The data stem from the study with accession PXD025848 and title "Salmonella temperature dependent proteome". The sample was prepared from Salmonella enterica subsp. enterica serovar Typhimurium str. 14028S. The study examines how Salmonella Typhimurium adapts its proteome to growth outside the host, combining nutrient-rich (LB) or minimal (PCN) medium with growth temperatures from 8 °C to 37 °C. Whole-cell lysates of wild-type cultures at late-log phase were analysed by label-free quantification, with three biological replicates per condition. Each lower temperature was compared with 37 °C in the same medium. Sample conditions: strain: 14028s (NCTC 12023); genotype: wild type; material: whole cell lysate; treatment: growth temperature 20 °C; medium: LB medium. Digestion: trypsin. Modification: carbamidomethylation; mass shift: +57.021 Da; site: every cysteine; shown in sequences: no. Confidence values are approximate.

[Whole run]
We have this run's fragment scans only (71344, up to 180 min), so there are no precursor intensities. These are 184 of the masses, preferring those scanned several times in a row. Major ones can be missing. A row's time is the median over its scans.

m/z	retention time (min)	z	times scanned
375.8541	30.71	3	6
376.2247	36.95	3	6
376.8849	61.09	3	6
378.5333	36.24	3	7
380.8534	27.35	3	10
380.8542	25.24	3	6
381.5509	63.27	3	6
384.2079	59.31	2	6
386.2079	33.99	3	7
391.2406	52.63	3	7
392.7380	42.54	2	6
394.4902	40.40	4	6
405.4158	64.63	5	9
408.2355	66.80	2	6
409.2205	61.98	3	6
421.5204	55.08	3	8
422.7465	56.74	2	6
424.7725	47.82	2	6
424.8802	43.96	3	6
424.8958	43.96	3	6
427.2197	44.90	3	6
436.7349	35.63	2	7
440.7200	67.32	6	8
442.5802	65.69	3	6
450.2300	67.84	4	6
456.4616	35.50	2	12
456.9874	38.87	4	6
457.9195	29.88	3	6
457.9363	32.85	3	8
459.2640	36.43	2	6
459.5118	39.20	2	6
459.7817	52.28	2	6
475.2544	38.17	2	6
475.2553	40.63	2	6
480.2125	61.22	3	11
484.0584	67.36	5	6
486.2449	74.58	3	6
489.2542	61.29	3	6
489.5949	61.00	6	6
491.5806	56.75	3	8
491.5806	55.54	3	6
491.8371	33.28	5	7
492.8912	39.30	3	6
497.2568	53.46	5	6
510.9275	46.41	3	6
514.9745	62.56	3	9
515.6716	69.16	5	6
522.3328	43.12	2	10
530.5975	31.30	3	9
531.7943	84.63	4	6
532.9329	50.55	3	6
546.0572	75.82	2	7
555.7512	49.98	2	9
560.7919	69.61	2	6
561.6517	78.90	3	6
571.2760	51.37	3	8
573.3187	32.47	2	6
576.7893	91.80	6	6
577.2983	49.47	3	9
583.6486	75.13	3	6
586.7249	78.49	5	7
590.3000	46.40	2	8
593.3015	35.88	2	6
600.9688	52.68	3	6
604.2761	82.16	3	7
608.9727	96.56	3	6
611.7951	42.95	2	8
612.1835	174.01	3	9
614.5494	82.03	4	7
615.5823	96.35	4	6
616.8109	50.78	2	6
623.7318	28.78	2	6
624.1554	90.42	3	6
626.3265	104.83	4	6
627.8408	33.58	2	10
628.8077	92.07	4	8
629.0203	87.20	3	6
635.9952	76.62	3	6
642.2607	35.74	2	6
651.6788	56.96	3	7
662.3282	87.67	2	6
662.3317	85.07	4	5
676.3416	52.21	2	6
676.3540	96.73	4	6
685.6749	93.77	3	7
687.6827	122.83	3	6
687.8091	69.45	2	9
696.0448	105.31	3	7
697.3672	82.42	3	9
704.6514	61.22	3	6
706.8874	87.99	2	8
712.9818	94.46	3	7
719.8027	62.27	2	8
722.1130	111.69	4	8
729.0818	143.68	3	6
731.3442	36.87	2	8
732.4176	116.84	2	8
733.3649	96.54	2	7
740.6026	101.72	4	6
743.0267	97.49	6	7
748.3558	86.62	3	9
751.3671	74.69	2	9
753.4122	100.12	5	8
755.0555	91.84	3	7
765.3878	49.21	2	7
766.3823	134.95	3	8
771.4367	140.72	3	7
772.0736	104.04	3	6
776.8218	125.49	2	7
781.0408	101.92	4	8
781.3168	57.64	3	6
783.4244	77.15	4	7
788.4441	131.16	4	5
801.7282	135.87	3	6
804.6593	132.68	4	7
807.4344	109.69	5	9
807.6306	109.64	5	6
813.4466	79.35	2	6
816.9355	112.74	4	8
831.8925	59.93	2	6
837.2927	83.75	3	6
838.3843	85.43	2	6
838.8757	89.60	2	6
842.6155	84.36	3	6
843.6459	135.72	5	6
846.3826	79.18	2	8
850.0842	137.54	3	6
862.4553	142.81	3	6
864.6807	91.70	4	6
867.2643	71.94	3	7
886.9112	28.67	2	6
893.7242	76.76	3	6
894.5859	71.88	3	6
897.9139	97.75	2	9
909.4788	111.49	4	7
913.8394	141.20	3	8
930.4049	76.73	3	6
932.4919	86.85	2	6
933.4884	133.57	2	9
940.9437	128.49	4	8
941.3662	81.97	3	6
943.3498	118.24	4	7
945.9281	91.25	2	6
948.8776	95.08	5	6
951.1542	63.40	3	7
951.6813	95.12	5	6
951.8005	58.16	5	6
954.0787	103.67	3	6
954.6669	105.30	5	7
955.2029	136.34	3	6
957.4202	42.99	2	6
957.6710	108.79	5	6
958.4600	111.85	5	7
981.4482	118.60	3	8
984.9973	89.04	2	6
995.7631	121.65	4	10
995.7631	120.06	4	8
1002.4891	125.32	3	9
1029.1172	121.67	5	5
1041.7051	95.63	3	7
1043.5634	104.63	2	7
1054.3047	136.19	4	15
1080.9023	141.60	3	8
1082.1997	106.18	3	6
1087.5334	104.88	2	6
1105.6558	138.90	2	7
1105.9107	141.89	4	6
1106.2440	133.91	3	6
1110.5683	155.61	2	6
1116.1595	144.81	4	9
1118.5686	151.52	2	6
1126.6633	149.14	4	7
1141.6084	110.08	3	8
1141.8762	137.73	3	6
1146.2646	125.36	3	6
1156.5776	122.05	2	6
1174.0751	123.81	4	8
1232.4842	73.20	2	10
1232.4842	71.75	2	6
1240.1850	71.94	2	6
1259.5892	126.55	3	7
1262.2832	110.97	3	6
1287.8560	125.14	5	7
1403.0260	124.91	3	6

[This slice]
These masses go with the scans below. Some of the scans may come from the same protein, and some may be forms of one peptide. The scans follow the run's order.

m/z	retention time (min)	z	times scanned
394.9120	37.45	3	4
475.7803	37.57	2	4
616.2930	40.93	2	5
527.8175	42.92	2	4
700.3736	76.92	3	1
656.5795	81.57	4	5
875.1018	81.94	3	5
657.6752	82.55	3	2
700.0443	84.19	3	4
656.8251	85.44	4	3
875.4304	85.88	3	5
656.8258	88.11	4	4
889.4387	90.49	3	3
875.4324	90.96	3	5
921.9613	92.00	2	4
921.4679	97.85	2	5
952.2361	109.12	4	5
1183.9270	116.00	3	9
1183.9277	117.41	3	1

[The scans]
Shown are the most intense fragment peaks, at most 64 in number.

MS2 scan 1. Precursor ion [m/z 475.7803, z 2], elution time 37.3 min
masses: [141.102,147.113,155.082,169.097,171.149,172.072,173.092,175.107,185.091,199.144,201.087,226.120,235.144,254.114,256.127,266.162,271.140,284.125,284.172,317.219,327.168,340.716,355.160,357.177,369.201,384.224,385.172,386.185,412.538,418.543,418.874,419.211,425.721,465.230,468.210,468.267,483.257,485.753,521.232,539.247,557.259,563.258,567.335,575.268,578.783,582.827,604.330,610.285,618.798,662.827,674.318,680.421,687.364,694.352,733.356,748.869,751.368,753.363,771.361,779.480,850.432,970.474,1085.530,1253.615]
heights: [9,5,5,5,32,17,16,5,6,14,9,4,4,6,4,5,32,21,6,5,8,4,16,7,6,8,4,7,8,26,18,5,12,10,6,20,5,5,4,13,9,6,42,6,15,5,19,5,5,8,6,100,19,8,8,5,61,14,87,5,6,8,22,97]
Peptide matches:
- NGVIVVGHR | 0.99
Source protein: Glutamate/aspartate import solute-binding protein (gltI, Q9ZF60)
Identified fragments: 680.421 y6, 567.335 y5, 271.140 b3, 468.267 y4, 172.072 b2, 384.224 b4, 369.201 y3, 254.114 b3-NH3, 284.172 y5^2, 779.480 y7, 340.716 y6^2

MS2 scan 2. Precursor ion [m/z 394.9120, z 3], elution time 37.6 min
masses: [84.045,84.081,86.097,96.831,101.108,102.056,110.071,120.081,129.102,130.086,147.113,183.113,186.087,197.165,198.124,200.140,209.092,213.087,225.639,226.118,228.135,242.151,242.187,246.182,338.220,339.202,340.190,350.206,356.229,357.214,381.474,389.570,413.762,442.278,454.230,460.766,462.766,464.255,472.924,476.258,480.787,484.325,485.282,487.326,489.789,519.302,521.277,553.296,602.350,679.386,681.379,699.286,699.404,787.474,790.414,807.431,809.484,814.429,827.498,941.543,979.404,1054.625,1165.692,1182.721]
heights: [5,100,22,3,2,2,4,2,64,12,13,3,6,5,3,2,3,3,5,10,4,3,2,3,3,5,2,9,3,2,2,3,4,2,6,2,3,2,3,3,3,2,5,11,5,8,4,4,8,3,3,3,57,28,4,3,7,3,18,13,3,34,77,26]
Peptide matches:
- KLNKPDLQVK | 0.99
Source protein: Glutamate/aspartate import solute-binding protein (gltI, Q9ZF60)
Identified fragments: 84.081 Imm-K-NH3, 129.102 y1-H2O, 699.404 y6, 1054.625 y9, 1182.721 precursor, 86.097 Imm-L/I, 827.498 y7, 941.543 y8, 147.113 y1, 130.086 y1-NH3, 487.326 y4, 350.206 y6^2, 602.350 y5, 519.302 y9-NH3^2, 809.484 b7, 454.230 PDLQ internal, 339.202 b3-NH3, 84.045 Imm-Q-NH3, 553.296 PDLQV internal, 246.182 y2, 356.229 b3, 338.220 b3-H2O, 462.766 y8-NH3^2, 340.190 b6-NH3^2, 484.325 b4, 101.108 a1, 460.766 b8-NH3^2, 357.214 y3-NH3, 242.187 b2

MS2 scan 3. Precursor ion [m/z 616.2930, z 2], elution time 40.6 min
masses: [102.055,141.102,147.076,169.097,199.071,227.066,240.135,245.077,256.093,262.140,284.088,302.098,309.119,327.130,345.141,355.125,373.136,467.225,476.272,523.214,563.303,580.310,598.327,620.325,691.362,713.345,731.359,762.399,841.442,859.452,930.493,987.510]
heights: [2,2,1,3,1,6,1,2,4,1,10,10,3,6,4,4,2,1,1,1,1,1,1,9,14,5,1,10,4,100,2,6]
Peptide matches:
- EDGAPAAGSTLDK | 0.99
Source protein: Glutamate/aspartate import solute-binding protein (gltI, Q9ZF60)
Identified fragments: 859.452 y9, 691.362 y7, 762.399 y8, 302.098 b3, 284.088 b3-H2O, 620.325 y6, 227.066 b2-H2O, 987.510 y11, 345.141 a4, 355.125 b4-H2O, 841.442 y9-H2O, 169.097 AP internal, 373.136 b4, 141.102 AP-CO internal, 245.077 b2, 930.493 y10, 102.055 a1, 262.140 y2, 476.272 y4, 240.135 APA internal, 563.303 y5, 523.214 b6-H2O

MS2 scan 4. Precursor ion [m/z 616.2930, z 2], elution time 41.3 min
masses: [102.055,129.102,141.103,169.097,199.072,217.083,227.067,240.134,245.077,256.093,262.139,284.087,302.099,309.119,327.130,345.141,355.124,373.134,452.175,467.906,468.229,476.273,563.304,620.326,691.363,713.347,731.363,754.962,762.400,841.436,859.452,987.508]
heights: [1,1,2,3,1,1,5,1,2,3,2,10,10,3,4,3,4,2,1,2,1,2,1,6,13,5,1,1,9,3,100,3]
Same precursor as scan 3. Shared peaks include that scan's y2, y4, y5, y6, y7, y8, y9 and y11.
Peptide matches:
- EDGAPAAGSTLDK | 0.99
Source protein: Glutamate/aspartate import solute-binding protein (gltI, Q9ZF60)
Identified fragments: 859.452 y9, 691.363 y7, 302.099 b3, 284.087 b3-H2O, 762.400 y8, 620.326 y6, 227.067 b2-H2O, 355.124 b4-H2O, 345.141 a4, 841.436 y9-H2O, 987.508 y11, 169.097 AP internal, 373.134 b4, 262.139 y2, 245.077 b2, 476.273 y4, 141.103 AP-CO internal, 217.083 a2, 563.304 y5, 102.055 a1, 129.102 y1-H2O, 240.134 APA internal, 452.175 b5-H2O

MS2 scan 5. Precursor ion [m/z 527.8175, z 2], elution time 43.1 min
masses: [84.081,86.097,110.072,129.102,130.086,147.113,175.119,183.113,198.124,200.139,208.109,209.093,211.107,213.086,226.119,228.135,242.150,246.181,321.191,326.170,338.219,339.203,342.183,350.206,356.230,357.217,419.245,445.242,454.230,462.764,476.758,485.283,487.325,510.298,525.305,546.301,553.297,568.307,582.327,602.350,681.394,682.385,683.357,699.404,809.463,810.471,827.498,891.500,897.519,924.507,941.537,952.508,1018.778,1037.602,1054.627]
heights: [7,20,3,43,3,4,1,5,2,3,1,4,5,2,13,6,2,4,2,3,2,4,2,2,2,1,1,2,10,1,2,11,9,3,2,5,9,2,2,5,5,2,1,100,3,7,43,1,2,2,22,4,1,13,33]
Against scan 2, this peptide measures about 128.09 Da lighter. Recurring here: scan 2's y1, y2, y4, y5, y6, y6^2, y7 and y8. Moved by the same mass: that scan's b3 to 228.135 (b2 here), b4 to 356.230 (b3 here), b7 to 681.394 (b6 here).
Peptide matches:
- LNKPDLQVK | 0.99
Source protein: Glutamate/aspartate import solute-binding protein (gltI, Q9ZF60)
Identified fragments: 699.404 y6, 129.102 y1-H2O, 827.498 y7, 1054.627 precursor, 941.537 y8, 86.097 Imm-L/I, 454.230 PDLQ internal, 553.297 PDLQV internal, 487.325 y4, 84.081 Imm-K-NH3, 810.471 y7-NH3, 228.135 b2, 602.350 y5, 211.107 b2-NH3, 681.394 b6, 147.113 y1, 246.181 y2, 339.203 b3-NH3, 130.086 y1-NH3, 200.139 a2, 326.170 PDL internal, 242.150 LQ internal, 356.230 b3, 924.507 y8-NH3, 213.086 PD internal, 350.206 y6^2, 682.385 y6-NH3, 568.307 b5, 338.219 b3-H2O, 462.764 y8-NH3^2, 891.500 b8-NH3, 357.217 y3-NH3

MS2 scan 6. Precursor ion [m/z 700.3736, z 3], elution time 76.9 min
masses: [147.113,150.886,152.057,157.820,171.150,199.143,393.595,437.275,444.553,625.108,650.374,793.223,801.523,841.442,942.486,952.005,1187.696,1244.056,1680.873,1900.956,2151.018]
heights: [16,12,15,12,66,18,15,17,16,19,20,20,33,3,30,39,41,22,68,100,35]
Peptide matches:
- VVGYSQDYSN(deam)AIVEAVKKK | 0.75
- another sequence or form | 0.25
Source protein: Glutamate/aspartate import solute-binding protein (gltI, Q9ZF60), if the peptide is right
Identified fragments: 1900.956 y17, 1680.873 y15, 171.150 a2, 1187.696 y11, 801.523 y7, 199.143 b2, 147.113 y1

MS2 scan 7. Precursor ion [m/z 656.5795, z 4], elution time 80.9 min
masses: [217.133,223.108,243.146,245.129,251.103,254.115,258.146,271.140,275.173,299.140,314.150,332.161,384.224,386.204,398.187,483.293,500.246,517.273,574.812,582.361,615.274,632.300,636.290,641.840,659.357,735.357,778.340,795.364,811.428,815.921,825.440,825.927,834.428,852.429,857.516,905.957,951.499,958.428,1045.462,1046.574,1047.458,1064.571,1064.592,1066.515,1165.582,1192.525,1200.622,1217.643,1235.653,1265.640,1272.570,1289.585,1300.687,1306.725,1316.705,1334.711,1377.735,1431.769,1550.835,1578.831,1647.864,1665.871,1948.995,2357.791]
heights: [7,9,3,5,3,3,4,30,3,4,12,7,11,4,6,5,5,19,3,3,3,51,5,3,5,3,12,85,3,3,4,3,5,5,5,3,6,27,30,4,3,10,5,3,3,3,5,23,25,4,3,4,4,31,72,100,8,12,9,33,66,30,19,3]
Peptide matches:
- NGVIVVGHRESSVPFSYYDNQQK | 0.98
Source protein: Glutamate/aspartate import solute-binding protein (gltI, Q9ZF60)
Identified fragments: 1334.711 b13, 795.364 y6, 1316.705 b13-H2O, 1647.864 b16-H2O, 632.300 y5, 1578.831 b15, 1306.725 a13, 271.140 b3, 1045.462 y8, 1665.871 b16, 958.428 y7, 1235.653 b12, 1217.643 b12-H2O, 517.273 y4, 1431.769 b14, 778.340 y6-NH3, 314.150 PFS-H2O internal, 384.224 b4, 223.108 SY-CO internal, 1550.835 a15, 332.161 PFS internal, 217.133 PF-CO internal, 398.187 y6^2, 245.129 PF internal, 636.290 y10-H2O^2, 500.246 y4-NH3, 483.293 b5, 386.204 y3-NH3, 258.146 y2-NH3, 1289.585 y10, 615.274 y5-NH3, 1192.525 y9, 275.173 y2, 243.146 a3, 574.812 b11^2, 254.115 b3-NH3, 251.103 SY internal, 582.361 b6

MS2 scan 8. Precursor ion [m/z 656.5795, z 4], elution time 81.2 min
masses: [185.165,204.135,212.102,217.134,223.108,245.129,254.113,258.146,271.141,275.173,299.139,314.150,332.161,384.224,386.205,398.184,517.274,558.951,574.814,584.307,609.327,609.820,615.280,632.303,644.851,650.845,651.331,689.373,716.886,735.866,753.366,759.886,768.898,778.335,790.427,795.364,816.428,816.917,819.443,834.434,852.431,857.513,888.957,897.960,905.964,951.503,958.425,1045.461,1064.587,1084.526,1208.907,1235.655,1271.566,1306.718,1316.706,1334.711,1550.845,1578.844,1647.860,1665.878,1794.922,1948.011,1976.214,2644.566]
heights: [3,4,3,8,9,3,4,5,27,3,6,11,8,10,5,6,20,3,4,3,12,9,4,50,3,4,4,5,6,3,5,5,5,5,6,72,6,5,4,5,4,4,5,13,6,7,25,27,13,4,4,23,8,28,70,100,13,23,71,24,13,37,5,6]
Same precursor as scan 7 and at about the same time. Recurring here: that scan's b16, y2, y4, y5, y6, y6^2, y7 and y8.
Peptide matches:
- NGVIVVGHRESSVPFSYYDNQQK | 0.98
Source protein: Glutamate/aspartate import solute-binding protein (gltI, Q9ZF60)
Identified fragments: 1334.711 b13, 795.364 y6, 1647.860 b16-H2O, 1316.706 b13-H2O, 632.303 y5, 1306.718 a13, 271.141 b3, 1045.461 y8, 958.425 y7, 1665.878 b16, 1235.655 b12, 1578.844 b15, 517.274 y4, 1550.845 a15, 609.327 b12-H2O^2, 314.150 PFS-H2O internal, 384.224 b4, 609.820 b12-NH3^2, 332.161 PFS internal, 1271.566 y10-H2O, 217.134 PF-CO internal, 398.184 y6^2, 905.964 b17-H2O^2, 386.205 y3-NH3, 258.146 y2-NH3, 778.335 y6-NH3, 615.280 y5-NH3, 254.113 b3-NH3, 574.814 b11^2, 245.129 PF internal, 275.173 y2

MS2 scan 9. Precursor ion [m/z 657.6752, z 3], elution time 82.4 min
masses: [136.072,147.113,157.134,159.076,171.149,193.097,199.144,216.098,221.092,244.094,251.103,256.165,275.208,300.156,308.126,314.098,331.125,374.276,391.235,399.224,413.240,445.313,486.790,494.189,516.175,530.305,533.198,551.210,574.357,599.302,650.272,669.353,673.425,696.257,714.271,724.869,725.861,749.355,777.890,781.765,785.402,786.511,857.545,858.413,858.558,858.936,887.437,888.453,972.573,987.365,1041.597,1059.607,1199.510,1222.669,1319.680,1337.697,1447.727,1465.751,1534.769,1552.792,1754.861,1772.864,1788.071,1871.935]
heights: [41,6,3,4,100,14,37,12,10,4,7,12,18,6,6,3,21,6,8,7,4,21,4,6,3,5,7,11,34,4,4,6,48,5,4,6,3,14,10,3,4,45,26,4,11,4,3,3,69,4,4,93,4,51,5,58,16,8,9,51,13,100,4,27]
Peptide matches:
- VVGYSQDYSN(deam)AIVEAVKK | 0.99
Source protein: Glutamate/aspartate import solute-binding protein (gltI, Q9ZF60)
Identified fragments: 1772.864 y16, 171.149 a2, 1059.607 y10, 972.573 y9, 1337.697 y12, 1552.792 y14, 1222.669 y11, 673.425 y6, 786.511 y7, 199.144 b2, 574.357 y5, 1871.935 y17, 857.545 y8, 331.125 SQD internal, 445.313 y4, 275.208 y2, 1447.727 y13-H2O, 193.097 GY-CO internal, 749.355 b7, 1754.861 y16-H2O, 216.098 SQ internal, 256.165 b3, 221.092 GY internal, 1534.769 y14-H2O, 1465.751 y13, 251.103 YS internal, 399.224 N(deam)AIV internal, 494.189 YSQD internal, 724.869 y13-NH3^2, 147.113 y1, 300.156 N(deam)AI internal, 308.126 GYS internal, 669.353 y12^2, 374.276 y3, 530.305 y10^2, 1319.680 y12-H2O, 1041.597 y10-H2O, 486.790 y9^2, 244.094 QD internal, 413.240 AIVE internal

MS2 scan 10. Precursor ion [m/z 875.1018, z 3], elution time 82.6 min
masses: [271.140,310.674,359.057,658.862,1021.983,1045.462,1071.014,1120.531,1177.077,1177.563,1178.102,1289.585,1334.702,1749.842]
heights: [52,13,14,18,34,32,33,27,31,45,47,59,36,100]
Same neutral mass as scan 7, at another charge, but 2 min later. Shared peaks include that scan's b3, b13, y8 and y10.
Peptide matches:
- NGVIVVGHRESSVPFSYYDNQQK | 0.60
- another sequence or form | 0.40
Source protein: Glutamate/aspartate import solute-binding protein (gltI, Q9ZF60), if the peptide is right
Identified fragments: 1289.585 y10, 271.140 b3, 1334.702 b13, 1071.014 y18^2, 1045.462 y8, 1177.077 y20^2, 1120.531 y19^2, 658.862 b13-H2O^2

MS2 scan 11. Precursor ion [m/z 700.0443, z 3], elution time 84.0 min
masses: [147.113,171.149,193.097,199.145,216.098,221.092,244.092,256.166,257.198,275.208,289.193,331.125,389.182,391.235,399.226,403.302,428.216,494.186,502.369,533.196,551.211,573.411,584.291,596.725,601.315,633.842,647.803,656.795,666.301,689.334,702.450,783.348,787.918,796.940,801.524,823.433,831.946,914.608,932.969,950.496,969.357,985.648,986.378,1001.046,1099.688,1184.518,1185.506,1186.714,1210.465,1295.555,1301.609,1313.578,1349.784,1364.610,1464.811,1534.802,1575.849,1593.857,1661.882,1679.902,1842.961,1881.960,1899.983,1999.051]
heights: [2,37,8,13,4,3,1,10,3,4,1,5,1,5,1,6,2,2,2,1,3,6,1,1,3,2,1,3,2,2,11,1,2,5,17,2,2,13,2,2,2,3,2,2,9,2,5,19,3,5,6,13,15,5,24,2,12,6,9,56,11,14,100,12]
Relative to scan 9, this peptide measures about 127.11 Da heavier. The peaks in common include that scan's b2, b3, y1 and y2. Shifted by that mass: scan 9's y9 to 1099.688 (y10 here), y10 to 1186.714 (y11 here), y11 to 1349.784 (y12 here), y12 to 1464.811 (y13 here), y14 to 1679.902 (y15 here).
Peptide matches:
- VVGYSQDYSNAIVEAVKKK | 0.99
Source protein: Glutamate/aspartate import solute-binding protein (gltI, Q9ZF60)
Identified fragments: 1899.983 y17, 1679.902 y15, 171.149 a2, 1464.811 y13, 1186.714 y11, 801.524 y7, 1349.784 y12, 1881.960 y17-H2O, 914.608 y8, 199.145 b2, 1575.849 y14-NH3, 1999.051 y18, 1842.961 y16, 702.450 y6, 256.166 b3, 1661.882 y15-H2O, 1099.688 y10, 193.097 GY-CO internal, 573.411 y5, 403.302 y3, 796.940 y14^2, 331.125 SQD internal, 216.098 SQ internal, 275.208 y2, 985.648 y9, 257.198 y2-H2O, 221.092 GY internal, 950.496 y17^2, 1184.518 b11, 147.113 y1, 502.369 y4, 494.186 YSQD internal, 831.946 y15-NH3^2, 244.092 QD internal, 399.226 VEAV internal

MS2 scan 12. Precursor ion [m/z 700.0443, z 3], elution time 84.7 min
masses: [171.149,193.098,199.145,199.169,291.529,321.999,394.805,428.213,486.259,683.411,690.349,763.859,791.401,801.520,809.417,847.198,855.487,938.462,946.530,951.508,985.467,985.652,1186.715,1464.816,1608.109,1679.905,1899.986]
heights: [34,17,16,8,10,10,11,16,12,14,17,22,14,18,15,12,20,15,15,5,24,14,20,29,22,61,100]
Same precursor as scan 11. The peaks in common include scan 11's b2, y7, y9, y11, y13, y15 and y17.
Peptide matches:
- VVGYSQDYSNAIVEAVKKK | 0.90
Source protein: Glutamate/aspartate import solute-binding protein (gltI, Q9ZF60)
Identified fragments: 1899.986 y17, 1679.905 y15, 171.149 a2, 1464.816 y13, 1186.715 y11, 801.520 y7, 199.145 b2, 985.652 y9

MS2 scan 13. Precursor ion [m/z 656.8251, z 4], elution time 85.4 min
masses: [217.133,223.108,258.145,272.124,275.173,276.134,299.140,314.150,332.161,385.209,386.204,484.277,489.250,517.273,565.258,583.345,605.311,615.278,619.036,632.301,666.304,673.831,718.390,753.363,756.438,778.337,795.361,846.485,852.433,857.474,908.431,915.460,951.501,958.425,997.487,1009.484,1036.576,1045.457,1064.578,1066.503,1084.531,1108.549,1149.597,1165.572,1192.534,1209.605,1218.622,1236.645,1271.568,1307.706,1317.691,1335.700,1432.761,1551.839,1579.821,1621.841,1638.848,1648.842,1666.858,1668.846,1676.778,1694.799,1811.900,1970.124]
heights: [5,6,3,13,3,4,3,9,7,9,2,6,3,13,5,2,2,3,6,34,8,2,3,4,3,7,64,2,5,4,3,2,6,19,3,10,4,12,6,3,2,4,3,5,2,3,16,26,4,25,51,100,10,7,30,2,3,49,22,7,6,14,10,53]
Relative to scan 7, the neutral mass is about 0.98 Da heavier. The peaks in common include scan 7's y2, y4, y5, y6, y7, y8 and y9. Moved by the same mass: that scan's b3 to 272.124, b4 to 385.209, b5 to 484.277, b6 to 583.345, b12 to 1236.645.
Peptide matches:
- N(deam)GVIVVGHRESSVPFSYYDNQQK | 0.99
Source protein: Glutamate/aspartate import solute-binding protein (gltI, Q9ZF60)
Identified fragments: 1335.700 b13, 795.361 y6, 1317.691 b13-H2O, 1648.842 b16-H2O, 632.301 y5, 1579.821 b15, 1236.645 b12, 1307.706 a13, 1666.858 b16, 958.425 y7, 1218.622 b12-H2O, 517.273 y4, 272.124 b3, 1045.457 y8, 1811.900 b17-H2O, 1432.761 b14, 385.209 b4, 314.150 PFS-H2O internal, 1551.839 a15, 332.161 PFS internal, 778.337 y6-NH3, 484.277 b5, 1271.568 y10-H2O, 615.278 y5-NH3, 1149.597 b11, 258.145 y2-NH3, 275.173 y2, 583.345 b6, 1192.534 y9, 386.204 y3-NH3, 915.460 b17^2

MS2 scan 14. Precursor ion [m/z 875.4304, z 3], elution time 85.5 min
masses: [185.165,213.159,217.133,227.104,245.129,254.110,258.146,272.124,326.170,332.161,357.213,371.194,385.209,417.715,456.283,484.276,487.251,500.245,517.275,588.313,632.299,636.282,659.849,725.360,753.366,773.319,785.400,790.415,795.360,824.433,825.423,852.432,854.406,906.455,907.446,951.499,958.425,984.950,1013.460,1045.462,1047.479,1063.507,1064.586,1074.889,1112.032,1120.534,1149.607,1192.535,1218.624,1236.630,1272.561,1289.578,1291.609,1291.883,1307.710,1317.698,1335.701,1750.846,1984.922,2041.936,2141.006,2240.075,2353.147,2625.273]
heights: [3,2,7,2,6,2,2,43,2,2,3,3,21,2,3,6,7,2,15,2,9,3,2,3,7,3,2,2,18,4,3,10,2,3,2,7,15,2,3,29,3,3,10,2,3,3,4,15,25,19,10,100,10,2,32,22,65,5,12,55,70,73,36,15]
The same neutral mass as scan 13, at another charge and at about the same time. Shared peaks include that scan's b12, b13, y4, y5, y6, y7, y8 and y9.
Peptide matches:
- N(deam)GVIVVGHRESSVPFSYYDNQQK | 0.95
Source protein: Glutamate/aspartate import solute-binding protein (gltI, Q9ZF60)
Identified fragments: 1289.578 y10, 2240.075 y19, 2141.006 y18, 1335.701 b13, 2041.936 y17, 272.124 b3, 2353.147 y20, 1307.710 a13, 1045.462 y8, 1218.624 b12-H2O, 1317.698 b13-H2O, 385.209 b4, 1236.630 b12, 795.360 y6, 1192.535 y9, 517.275 y4, 958.425 y7, 1984.922 y16, 1272.561 y10-NH3, 632.299 y5, 217.133 PF-CO internal, 484.276 b5, 245.129 PF internal, 1149.607 b11, 906.455 b17-H2O^2, 456.283 a5, 773.319 PFSYYD internal, 371.194 SSVP internal, 185.165 VI-CO internal, 1120.534 y19^2, 357.213 a4, 1112.032 y19-NH3^2, 825.423 b16-NH3^2, 636.282 y10-H2O^2, 790.415 b15^2, 213.159 VI internal, 332.161 PFS internal, 500.245 y4-NH3, 659.849 b13-NH3^2, 258.146 y2-NH3, 254.110 b3-H2O

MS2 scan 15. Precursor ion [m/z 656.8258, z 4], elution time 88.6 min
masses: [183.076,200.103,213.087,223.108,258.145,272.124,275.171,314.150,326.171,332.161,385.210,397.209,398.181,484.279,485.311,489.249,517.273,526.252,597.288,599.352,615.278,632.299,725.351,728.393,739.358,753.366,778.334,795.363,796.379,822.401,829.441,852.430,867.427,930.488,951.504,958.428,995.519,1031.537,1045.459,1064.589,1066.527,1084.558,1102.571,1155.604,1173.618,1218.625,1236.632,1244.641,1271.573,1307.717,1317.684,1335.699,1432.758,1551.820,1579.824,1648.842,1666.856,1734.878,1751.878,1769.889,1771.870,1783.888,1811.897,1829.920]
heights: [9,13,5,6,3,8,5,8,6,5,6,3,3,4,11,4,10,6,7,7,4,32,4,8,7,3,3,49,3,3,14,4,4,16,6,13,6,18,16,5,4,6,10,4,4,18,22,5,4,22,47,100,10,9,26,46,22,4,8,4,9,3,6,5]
Same precursor as scan 13, but 3 min later. Recurring here: scan 13's b15, b16, y2, y4, y5, y6, y7 and y8.
Peptide matches:
- N(deam)GVIVVGHRESSVPFSYYDNQQK | 0.99
Source protein: Glutamate/aspartate import solute-binding protein (gltI, Q9ZF60)
Identified fragments: 1335.699 b13, 795.363 y6, 1317.684 b13-H2O, 1648.842 b16-H2O, 632.299 y5, 1579.824 b15, 1666.856 b16, 1236.632 b12, 1218.625 b12-H2O, 1045.459 y8, 958.428 y7, 1432.758 b14, 517.273 y4, 1551.820 a15, 314.150 PFS-H2O internal, 272.124 b3, 1811.897 b17-H2O, 385.210 b4, 332.161 PFS internal, 275.171 y2, 1829.920 b17, 615.278 y5-NH3, 484.279 b5, 1271.573 y10-H2O, 258.145 y2-NH3, 778.334 y6-NH3, 398.181 y6^2

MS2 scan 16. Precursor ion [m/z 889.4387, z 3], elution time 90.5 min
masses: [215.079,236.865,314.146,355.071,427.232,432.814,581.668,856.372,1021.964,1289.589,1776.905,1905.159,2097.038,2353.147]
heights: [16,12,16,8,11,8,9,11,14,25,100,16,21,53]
Peptide matches:
- (carb)-NGVIVVGHRESSVPFSYYDNQQK | 0.40
- another sequence or form | 0.60
Source protein: Glutamate/aspartate import solute-binding protein (gltI, Q9ZF60), if the peptide is right
Identified fragments: 2353.147 y20, 1289.589 y10, 314.146 b3, 215.079 b2, 427.232 b4

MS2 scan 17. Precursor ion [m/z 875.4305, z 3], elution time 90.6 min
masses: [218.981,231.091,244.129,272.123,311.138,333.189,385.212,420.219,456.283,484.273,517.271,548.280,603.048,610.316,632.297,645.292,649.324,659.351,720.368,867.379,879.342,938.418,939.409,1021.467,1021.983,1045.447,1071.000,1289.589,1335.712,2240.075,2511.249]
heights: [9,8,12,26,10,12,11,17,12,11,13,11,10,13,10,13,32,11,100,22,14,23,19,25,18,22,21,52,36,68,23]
The same precursor as scan 14, but 5 min later. The peaks in common include that scan's b4, b5, b13, y4, y5, y8, y10 and y19.
Peptide matches:
- N(deam)GVIVVGHRESSVPFSYYDNQQK | 0.85
- another sequence or form | 0.15
Source protein: Glutamate/aspartate import solute-binding protein (gltI, Q9ZF60)
Identified fragments: 2240.075 y19, 1289.589 y10, 1335.712 b13, 272.123 b3, 1021.467 y17^2, 1045.447 y8, 1071.000 y18^2, 645.292 y10^2, 610.316 b12-NH3^2, 517.271 y4, 244.129 a3, 456.283 a5, 659.351 b13-H2O^2, 484.273 b5, 385.212 b4, 632.297 y5

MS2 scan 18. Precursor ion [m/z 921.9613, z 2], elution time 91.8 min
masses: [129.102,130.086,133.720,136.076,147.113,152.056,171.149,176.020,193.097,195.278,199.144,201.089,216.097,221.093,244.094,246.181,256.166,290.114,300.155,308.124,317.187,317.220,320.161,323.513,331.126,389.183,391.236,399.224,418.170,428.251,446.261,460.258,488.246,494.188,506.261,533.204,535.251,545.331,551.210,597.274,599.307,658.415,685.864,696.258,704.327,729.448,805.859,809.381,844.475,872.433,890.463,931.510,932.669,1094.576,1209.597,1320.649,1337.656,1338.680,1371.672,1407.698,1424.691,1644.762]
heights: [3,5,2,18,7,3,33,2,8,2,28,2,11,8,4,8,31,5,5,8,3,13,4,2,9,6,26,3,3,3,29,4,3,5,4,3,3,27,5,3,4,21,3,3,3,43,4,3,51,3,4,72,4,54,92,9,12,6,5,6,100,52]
Relative to scan 9, this peptide measures about 128.10 Da lighter. Shared peaks include scan 9's b2, b3 and y1. Shifted by that mass: that scan's y3 to 246.181 (y2 here), y4 to 317.220 (y3 here), y5 to 446.261 (y4 here), y6 to 545.331 (y5 here), y7 to 658.415 (y6 here).
Peptide matches:
- VVGYSQDYSN(deam)AIVEAVK | 0.99
Source protein: Glutamate/aspartate import solute-binding protein (gltI, Q9ZF60)
Identified fragments: 1424.691 y13, 1209.597 y11, 931.510 y9, 1094.576 y10, 1644.762 y15, 844.475 y8, 729.448 y7, 171.149 a2, 256.166 b3, 446.261 y4, 199.144 b2, 545.331 y5, 658.415 y6, 136.076 Imm-Y, 317.220 y3, 1337.656 y12, 216.097 SQ internal, 331.126 SQD internal, 193.097 GY-CO internal, 246.181 y2, 221.093 GY internal, 308.124 GYS internal, 147.113 y1, 300.155 N(deam)AI internal, 130.086 y1-NH3, 290.114 GYS-H2O internal, 494.188 YSQD internal, 244.094 QD internal, 320.161 VGY internal, 506.261 b5, 872.433 y16^2, 428.251 y4-H2O, 488.246 b5-H2O, 129.102 y1-H2O, 399.224 N(deam)AIV internal, 201.089 EA internal

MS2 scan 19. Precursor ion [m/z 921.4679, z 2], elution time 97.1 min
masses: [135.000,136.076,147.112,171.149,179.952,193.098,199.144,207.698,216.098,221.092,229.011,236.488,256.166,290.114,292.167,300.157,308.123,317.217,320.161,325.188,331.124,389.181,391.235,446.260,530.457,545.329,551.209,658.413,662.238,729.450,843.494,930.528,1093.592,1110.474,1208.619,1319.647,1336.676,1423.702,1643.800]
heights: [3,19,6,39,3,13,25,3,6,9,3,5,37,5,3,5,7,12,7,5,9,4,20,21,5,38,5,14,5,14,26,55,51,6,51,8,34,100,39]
Relative to scan 18, this peptide measures about 0.99 Da lighter. The peaks in common include scan 18's b2, b3, y1, y3, y4, y5, y6 and y7. Moved by the same mass: that scan's y8 to 843.494, y9 to 930.528, y10 to 1093.592, y11 to 1208.619, y12 to 1336.676.
Peptide matches:
- VVGYSQDYSNAIVEAVK | 0.99
Source protein: Glutamate/aspartate import solute-binding protein (gltI, Q9ZF60)
Identified fragments: 1423.702 y13, 930.528 y9, 1208.619 y11, 1093.592 y10, 171.149 a2, 1643.800 y15, 545.329 y5, 256.166 b3, 1336.676 y12, 843.494 y8, 199.144 b2, 446.260 y4, 136.076 Imm-Y, 658.413 y6, 729.450 y7, 193.098 GY-CO internal, 317.217 y3, 221.092 GY internal, 331.124 SQD internal, 1319.647 y12-NH3, 308.123 GYS internal, 320.161 VGY internal, 147.112 y1, 216.098 SQ internal, 300.157 VEA internal, 290.114 GYS-H2O internal

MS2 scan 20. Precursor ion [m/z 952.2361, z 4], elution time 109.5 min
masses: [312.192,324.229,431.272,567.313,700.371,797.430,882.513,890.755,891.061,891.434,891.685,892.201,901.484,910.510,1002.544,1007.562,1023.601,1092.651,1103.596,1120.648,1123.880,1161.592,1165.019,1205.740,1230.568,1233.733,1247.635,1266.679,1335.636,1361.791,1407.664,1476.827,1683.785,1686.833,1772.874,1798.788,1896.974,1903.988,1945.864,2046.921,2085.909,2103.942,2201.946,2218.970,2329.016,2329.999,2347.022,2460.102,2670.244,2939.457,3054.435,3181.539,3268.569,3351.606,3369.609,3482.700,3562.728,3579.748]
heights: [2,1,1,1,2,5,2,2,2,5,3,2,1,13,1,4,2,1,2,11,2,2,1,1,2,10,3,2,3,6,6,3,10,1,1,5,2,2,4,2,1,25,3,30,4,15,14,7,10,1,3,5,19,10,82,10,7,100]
Peptide matches:
- LIPITSQNRIPLLQN(deam)GTFDFECGSTTNNLERQK | 0.50
- LLPITSQNRIPLLQN(deam)GTFDFECGSTTNNLERQK | 0.50
Source protein: Glutamate/aspartate import solute-binding protein (gltI, Q9ZF60)
Identified fragments under the best match: 3579.748 y31, 3369.609 y29, 2218.970 y19, 2103.942 y18, 3268.569 y28, 2329.999 y20-NH3, 2347.022 y20, 3482.700 y30, 3351.606 y29-H2O, 1683.785 y14, 1233.733 b11, 2670.244 y23, 3562.728 y31-NH3, 2460.102 y21, 1407.664 y12, 1798.788 y15, 3181.539 y27, 2329.016 y20-H2O, 1945.864 y16, 1247.635 y11, 1335.636 y23^2, 2201.946 y19-NH3, 312.192 PIT internal, 890.755 y23^3, 1103.596 y9, 1230.568 y21^2, 2046.921 y17, 1023.601 b9, 1123.880 y29^3, 1205.740 a11, 2939.457 y25, 2085.909 y18-H2O, 324.229 b3, 1165.019 y20-H2O^2, 431.272 y3, 901.484 y7, 1002.544 y8, 567.313 PLLQN(deam) internal

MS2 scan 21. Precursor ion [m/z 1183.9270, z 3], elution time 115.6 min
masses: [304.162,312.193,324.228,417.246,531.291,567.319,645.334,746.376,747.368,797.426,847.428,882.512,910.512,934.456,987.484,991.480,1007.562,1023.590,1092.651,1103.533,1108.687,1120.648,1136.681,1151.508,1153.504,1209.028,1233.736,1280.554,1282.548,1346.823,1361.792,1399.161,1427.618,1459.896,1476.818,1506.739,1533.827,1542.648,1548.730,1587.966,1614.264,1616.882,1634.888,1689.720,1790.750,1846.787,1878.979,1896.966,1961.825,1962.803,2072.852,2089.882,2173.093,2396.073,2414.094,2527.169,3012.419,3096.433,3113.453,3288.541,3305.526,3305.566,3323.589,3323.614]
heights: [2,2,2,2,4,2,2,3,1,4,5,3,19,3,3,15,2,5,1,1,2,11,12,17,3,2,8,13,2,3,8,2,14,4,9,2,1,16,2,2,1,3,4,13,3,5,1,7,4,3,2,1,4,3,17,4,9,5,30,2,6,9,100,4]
Peptide matches:
- LIPITSQNRIPLLQN(deam)GTFDFECGSTTNNLER | 0.50
- LLPITSQNRIPLLQN(deam)GTFDFECGSTTNNLER | 0.50
Source protein: Glutamate/aspartate import solute-binding protein (gltI, Q9ZF60)
Identified fragments under the best match: 3323.589 y29, 3113.453 y27, 1151.508 y10, 2414.094 y21, 1542.648 y13, 991.480 y9, 1427.618 y12, 1280.554 y11, 1689.720 y14, 1136.681 b10, 3305.566 y29-H2O, 3012.419 y26, 1233.736 b11, 847.428 y7, 3096.433 y27-NH3, 1023.590 b9, 531.291 y4, 1459.896 b13, 2527.169 y22, 934.456 y8, 1346.823 b12, 746.376 y6, 1962.803 y17, 1790.750 y15, 2396.073 y21-H2O, 1108.687 a10, 304.162 y2, 645.334 y5, 1587.966 b14, 312.193 PIT internal, 1399.161 y24^2, 417.246 y3, 2072.852 y18-H2O, 1548.730 y27-NH3^2, 324.228 b3

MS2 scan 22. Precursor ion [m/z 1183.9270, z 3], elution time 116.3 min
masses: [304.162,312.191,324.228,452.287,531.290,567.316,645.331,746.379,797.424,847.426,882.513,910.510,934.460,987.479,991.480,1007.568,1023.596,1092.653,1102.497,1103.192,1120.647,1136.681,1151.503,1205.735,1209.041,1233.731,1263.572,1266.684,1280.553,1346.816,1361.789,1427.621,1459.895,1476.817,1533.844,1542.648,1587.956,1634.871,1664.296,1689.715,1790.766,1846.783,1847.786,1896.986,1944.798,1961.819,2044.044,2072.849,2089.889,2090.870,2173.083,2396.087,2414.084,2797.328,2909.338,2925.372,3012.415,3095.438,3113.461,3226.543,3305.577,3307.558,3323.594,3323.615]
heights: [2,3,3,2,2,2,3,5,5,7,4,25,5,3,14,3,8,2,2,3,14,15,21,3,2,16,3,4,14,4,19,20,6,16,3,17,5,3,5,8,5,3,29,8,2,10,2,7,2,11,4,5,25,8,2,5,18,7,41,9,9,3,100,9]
Peptide matches:
- LIPITSQNRIPLLQN(deam)GTFDFECGSTTNNLER | 0.95
Source protein: Glutamate/aspartate import solute-binding protein (gltI, Q9ZF60)
Identified fragments: 3323.594 y29, 3113.461 y27, 1847.786 y16, 2414.084 y21, 1151.503 y10, 1427.621 y12, 3012.415 y26, 1542.648 y13, 1233.731 b11, 1136.681 b10, 1280.553 y11, 991.480 y9, 2090.870 y18, 3305.577 y29-H2O, 3226.543 y28, 1689.715 y14, 2797.328 y24, 1023.596 b9, 3095.438 y27-H2O, 2072.849 y18-H2O, 847.426 y7, 1459.895 b13, 1587.956 b14, 2396.087 y21-H2O, 1790.766 y15, 934.460 y8, 746.379 y6, 2925.372 y25, 1346.816 b12, 645.331 y5, 312.191 PIT internal, 1205.735 a11, 324.228 b3, 452.287 PLLQ internal, 567.316 PLLQN(deam) internal, 531.290 y4, 304.162 y2, 1944.798 y17-H2O

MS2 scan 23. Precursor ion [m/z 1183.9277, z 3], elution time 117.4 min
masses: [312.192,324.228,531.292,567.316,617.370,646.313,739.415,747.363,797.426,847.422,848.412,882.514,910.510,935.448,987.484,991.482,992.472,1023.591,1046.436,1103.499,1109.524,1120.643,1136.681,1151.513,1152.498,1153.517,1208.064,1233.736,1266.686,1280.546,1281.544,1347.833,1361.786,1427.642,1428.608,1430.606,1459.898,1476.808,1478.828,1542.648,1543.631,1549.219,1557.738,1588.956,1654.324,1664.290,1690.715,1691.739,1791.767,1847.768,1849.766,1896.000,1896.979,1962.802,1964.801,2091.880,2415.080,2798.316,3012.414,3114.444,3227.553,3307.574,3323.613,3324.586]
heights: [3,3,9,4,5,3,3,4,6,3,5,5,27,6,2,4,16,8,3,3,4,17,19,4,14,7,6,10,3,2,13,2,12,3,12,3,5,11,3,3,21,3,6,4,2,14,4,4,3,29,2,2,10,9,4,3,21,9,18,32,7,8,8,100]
Peptide matches:
- LIPITSQNRIPLLQNGTFDFECGSTTN(deam)NLER | 0.50
- LLPITSQNRIPLLQNGTFDFECGSTTN(deam)NLER | 0.50
Source protein: Glutamate/aspartate import solute-binding protein (gltI, Q9ZF60)
Identified fragments under the best match: 1543.631 y13, 1136.681 b10, 3012.414 y26, 992.472 y9, 1152.498 y10, 1281.544 y11, 1428.608 y12, 1233.736 b11, 1962.802 y17, 531.292 y4, 1023.591 b9, 3323.613 y29, 935.448 y8, 848.412 y7, 617.370 b11^2, 1459.898 b13, 747.363 y6, 1690.715 y14, 1791.767 y15, 312.192 PIT internal, 324.228 b3, 646.313 y5

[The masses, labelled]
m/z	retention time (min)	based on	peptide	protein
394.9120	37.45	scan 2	KLNKPDLQVK	gltI
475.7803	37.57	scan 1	NGVIVVGHR	gltI
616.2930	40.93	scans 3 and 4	EDGAPAAGSTLDK	gltI
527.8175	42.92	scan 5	LNKPDLQVK	gltI
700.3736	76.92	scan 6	VVGYSQDYSN(deam)AIVEAVKKK (uncertain)	gltI, if the peptide is right
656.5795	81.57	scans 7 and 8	NGVIVVGHRESSVPFSYYDNQQK	gltI
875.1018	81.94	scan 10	NGVIVVGHRESSVPFSYYDNQQK (uncertain)	gltI, if the peptide is right
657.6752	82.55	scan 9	VVGYSQDYSN(deam)AIVEAVKK	gltI
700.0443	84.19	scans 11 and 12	VVGYSQDYSNAIVEAVKKK	gltI
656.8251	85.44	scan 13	N(deam)GVIVVGHRESSVPFSYYDNQQK	gltI
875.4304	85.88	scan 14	N(deam)GVIVVGHRESSVPFSYYDNQQK	gltI
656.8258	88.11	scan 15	N(deam)GVIVVGHRESSVPFSYYDNQQK	gltI
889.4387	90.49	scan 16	(carb)-NGVIVVGHRESSVPFSYYDNQQK (only a guess)	gltI, if the peptide is right
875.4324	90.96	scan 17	N(deam)GVIVVGHRESSVPFSYYDNQQK	gltI
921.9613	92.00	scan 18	VVGYSQDYSN(deam)AIVEAVK	gltI
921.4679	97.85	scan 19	VVGYSQDYSNAIVEAVK	gltI
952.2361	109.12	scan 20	LIPITSQNRIPLLQN(deam)GTFDFECGSTTNNLERQK (I or L uncertain)	gltI
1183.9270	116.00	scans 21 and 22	LIPITSQNRIPLLQN(deam)GTFDFECGSTTNNLER	gltI
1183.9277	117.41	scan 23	LIPITSQNRIPLLQNGTFDFECGSTTN(deam)NLER (I or L uncertain)	gltI

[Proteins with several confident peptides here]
- Scans 1, 2, 3, 4, 5, 7, 8, 9, 11, 12, 13, 14, 15, 17, 18, 19, 20, 21, 22 and 23: 10 peptides of Glutamate/aspartate import solute-binding protein (gltI, Q9ZF60). These scans cover residues 23-35 and 39-122 of its 302 residues. Scans 6, 10 and 16 may belong here too.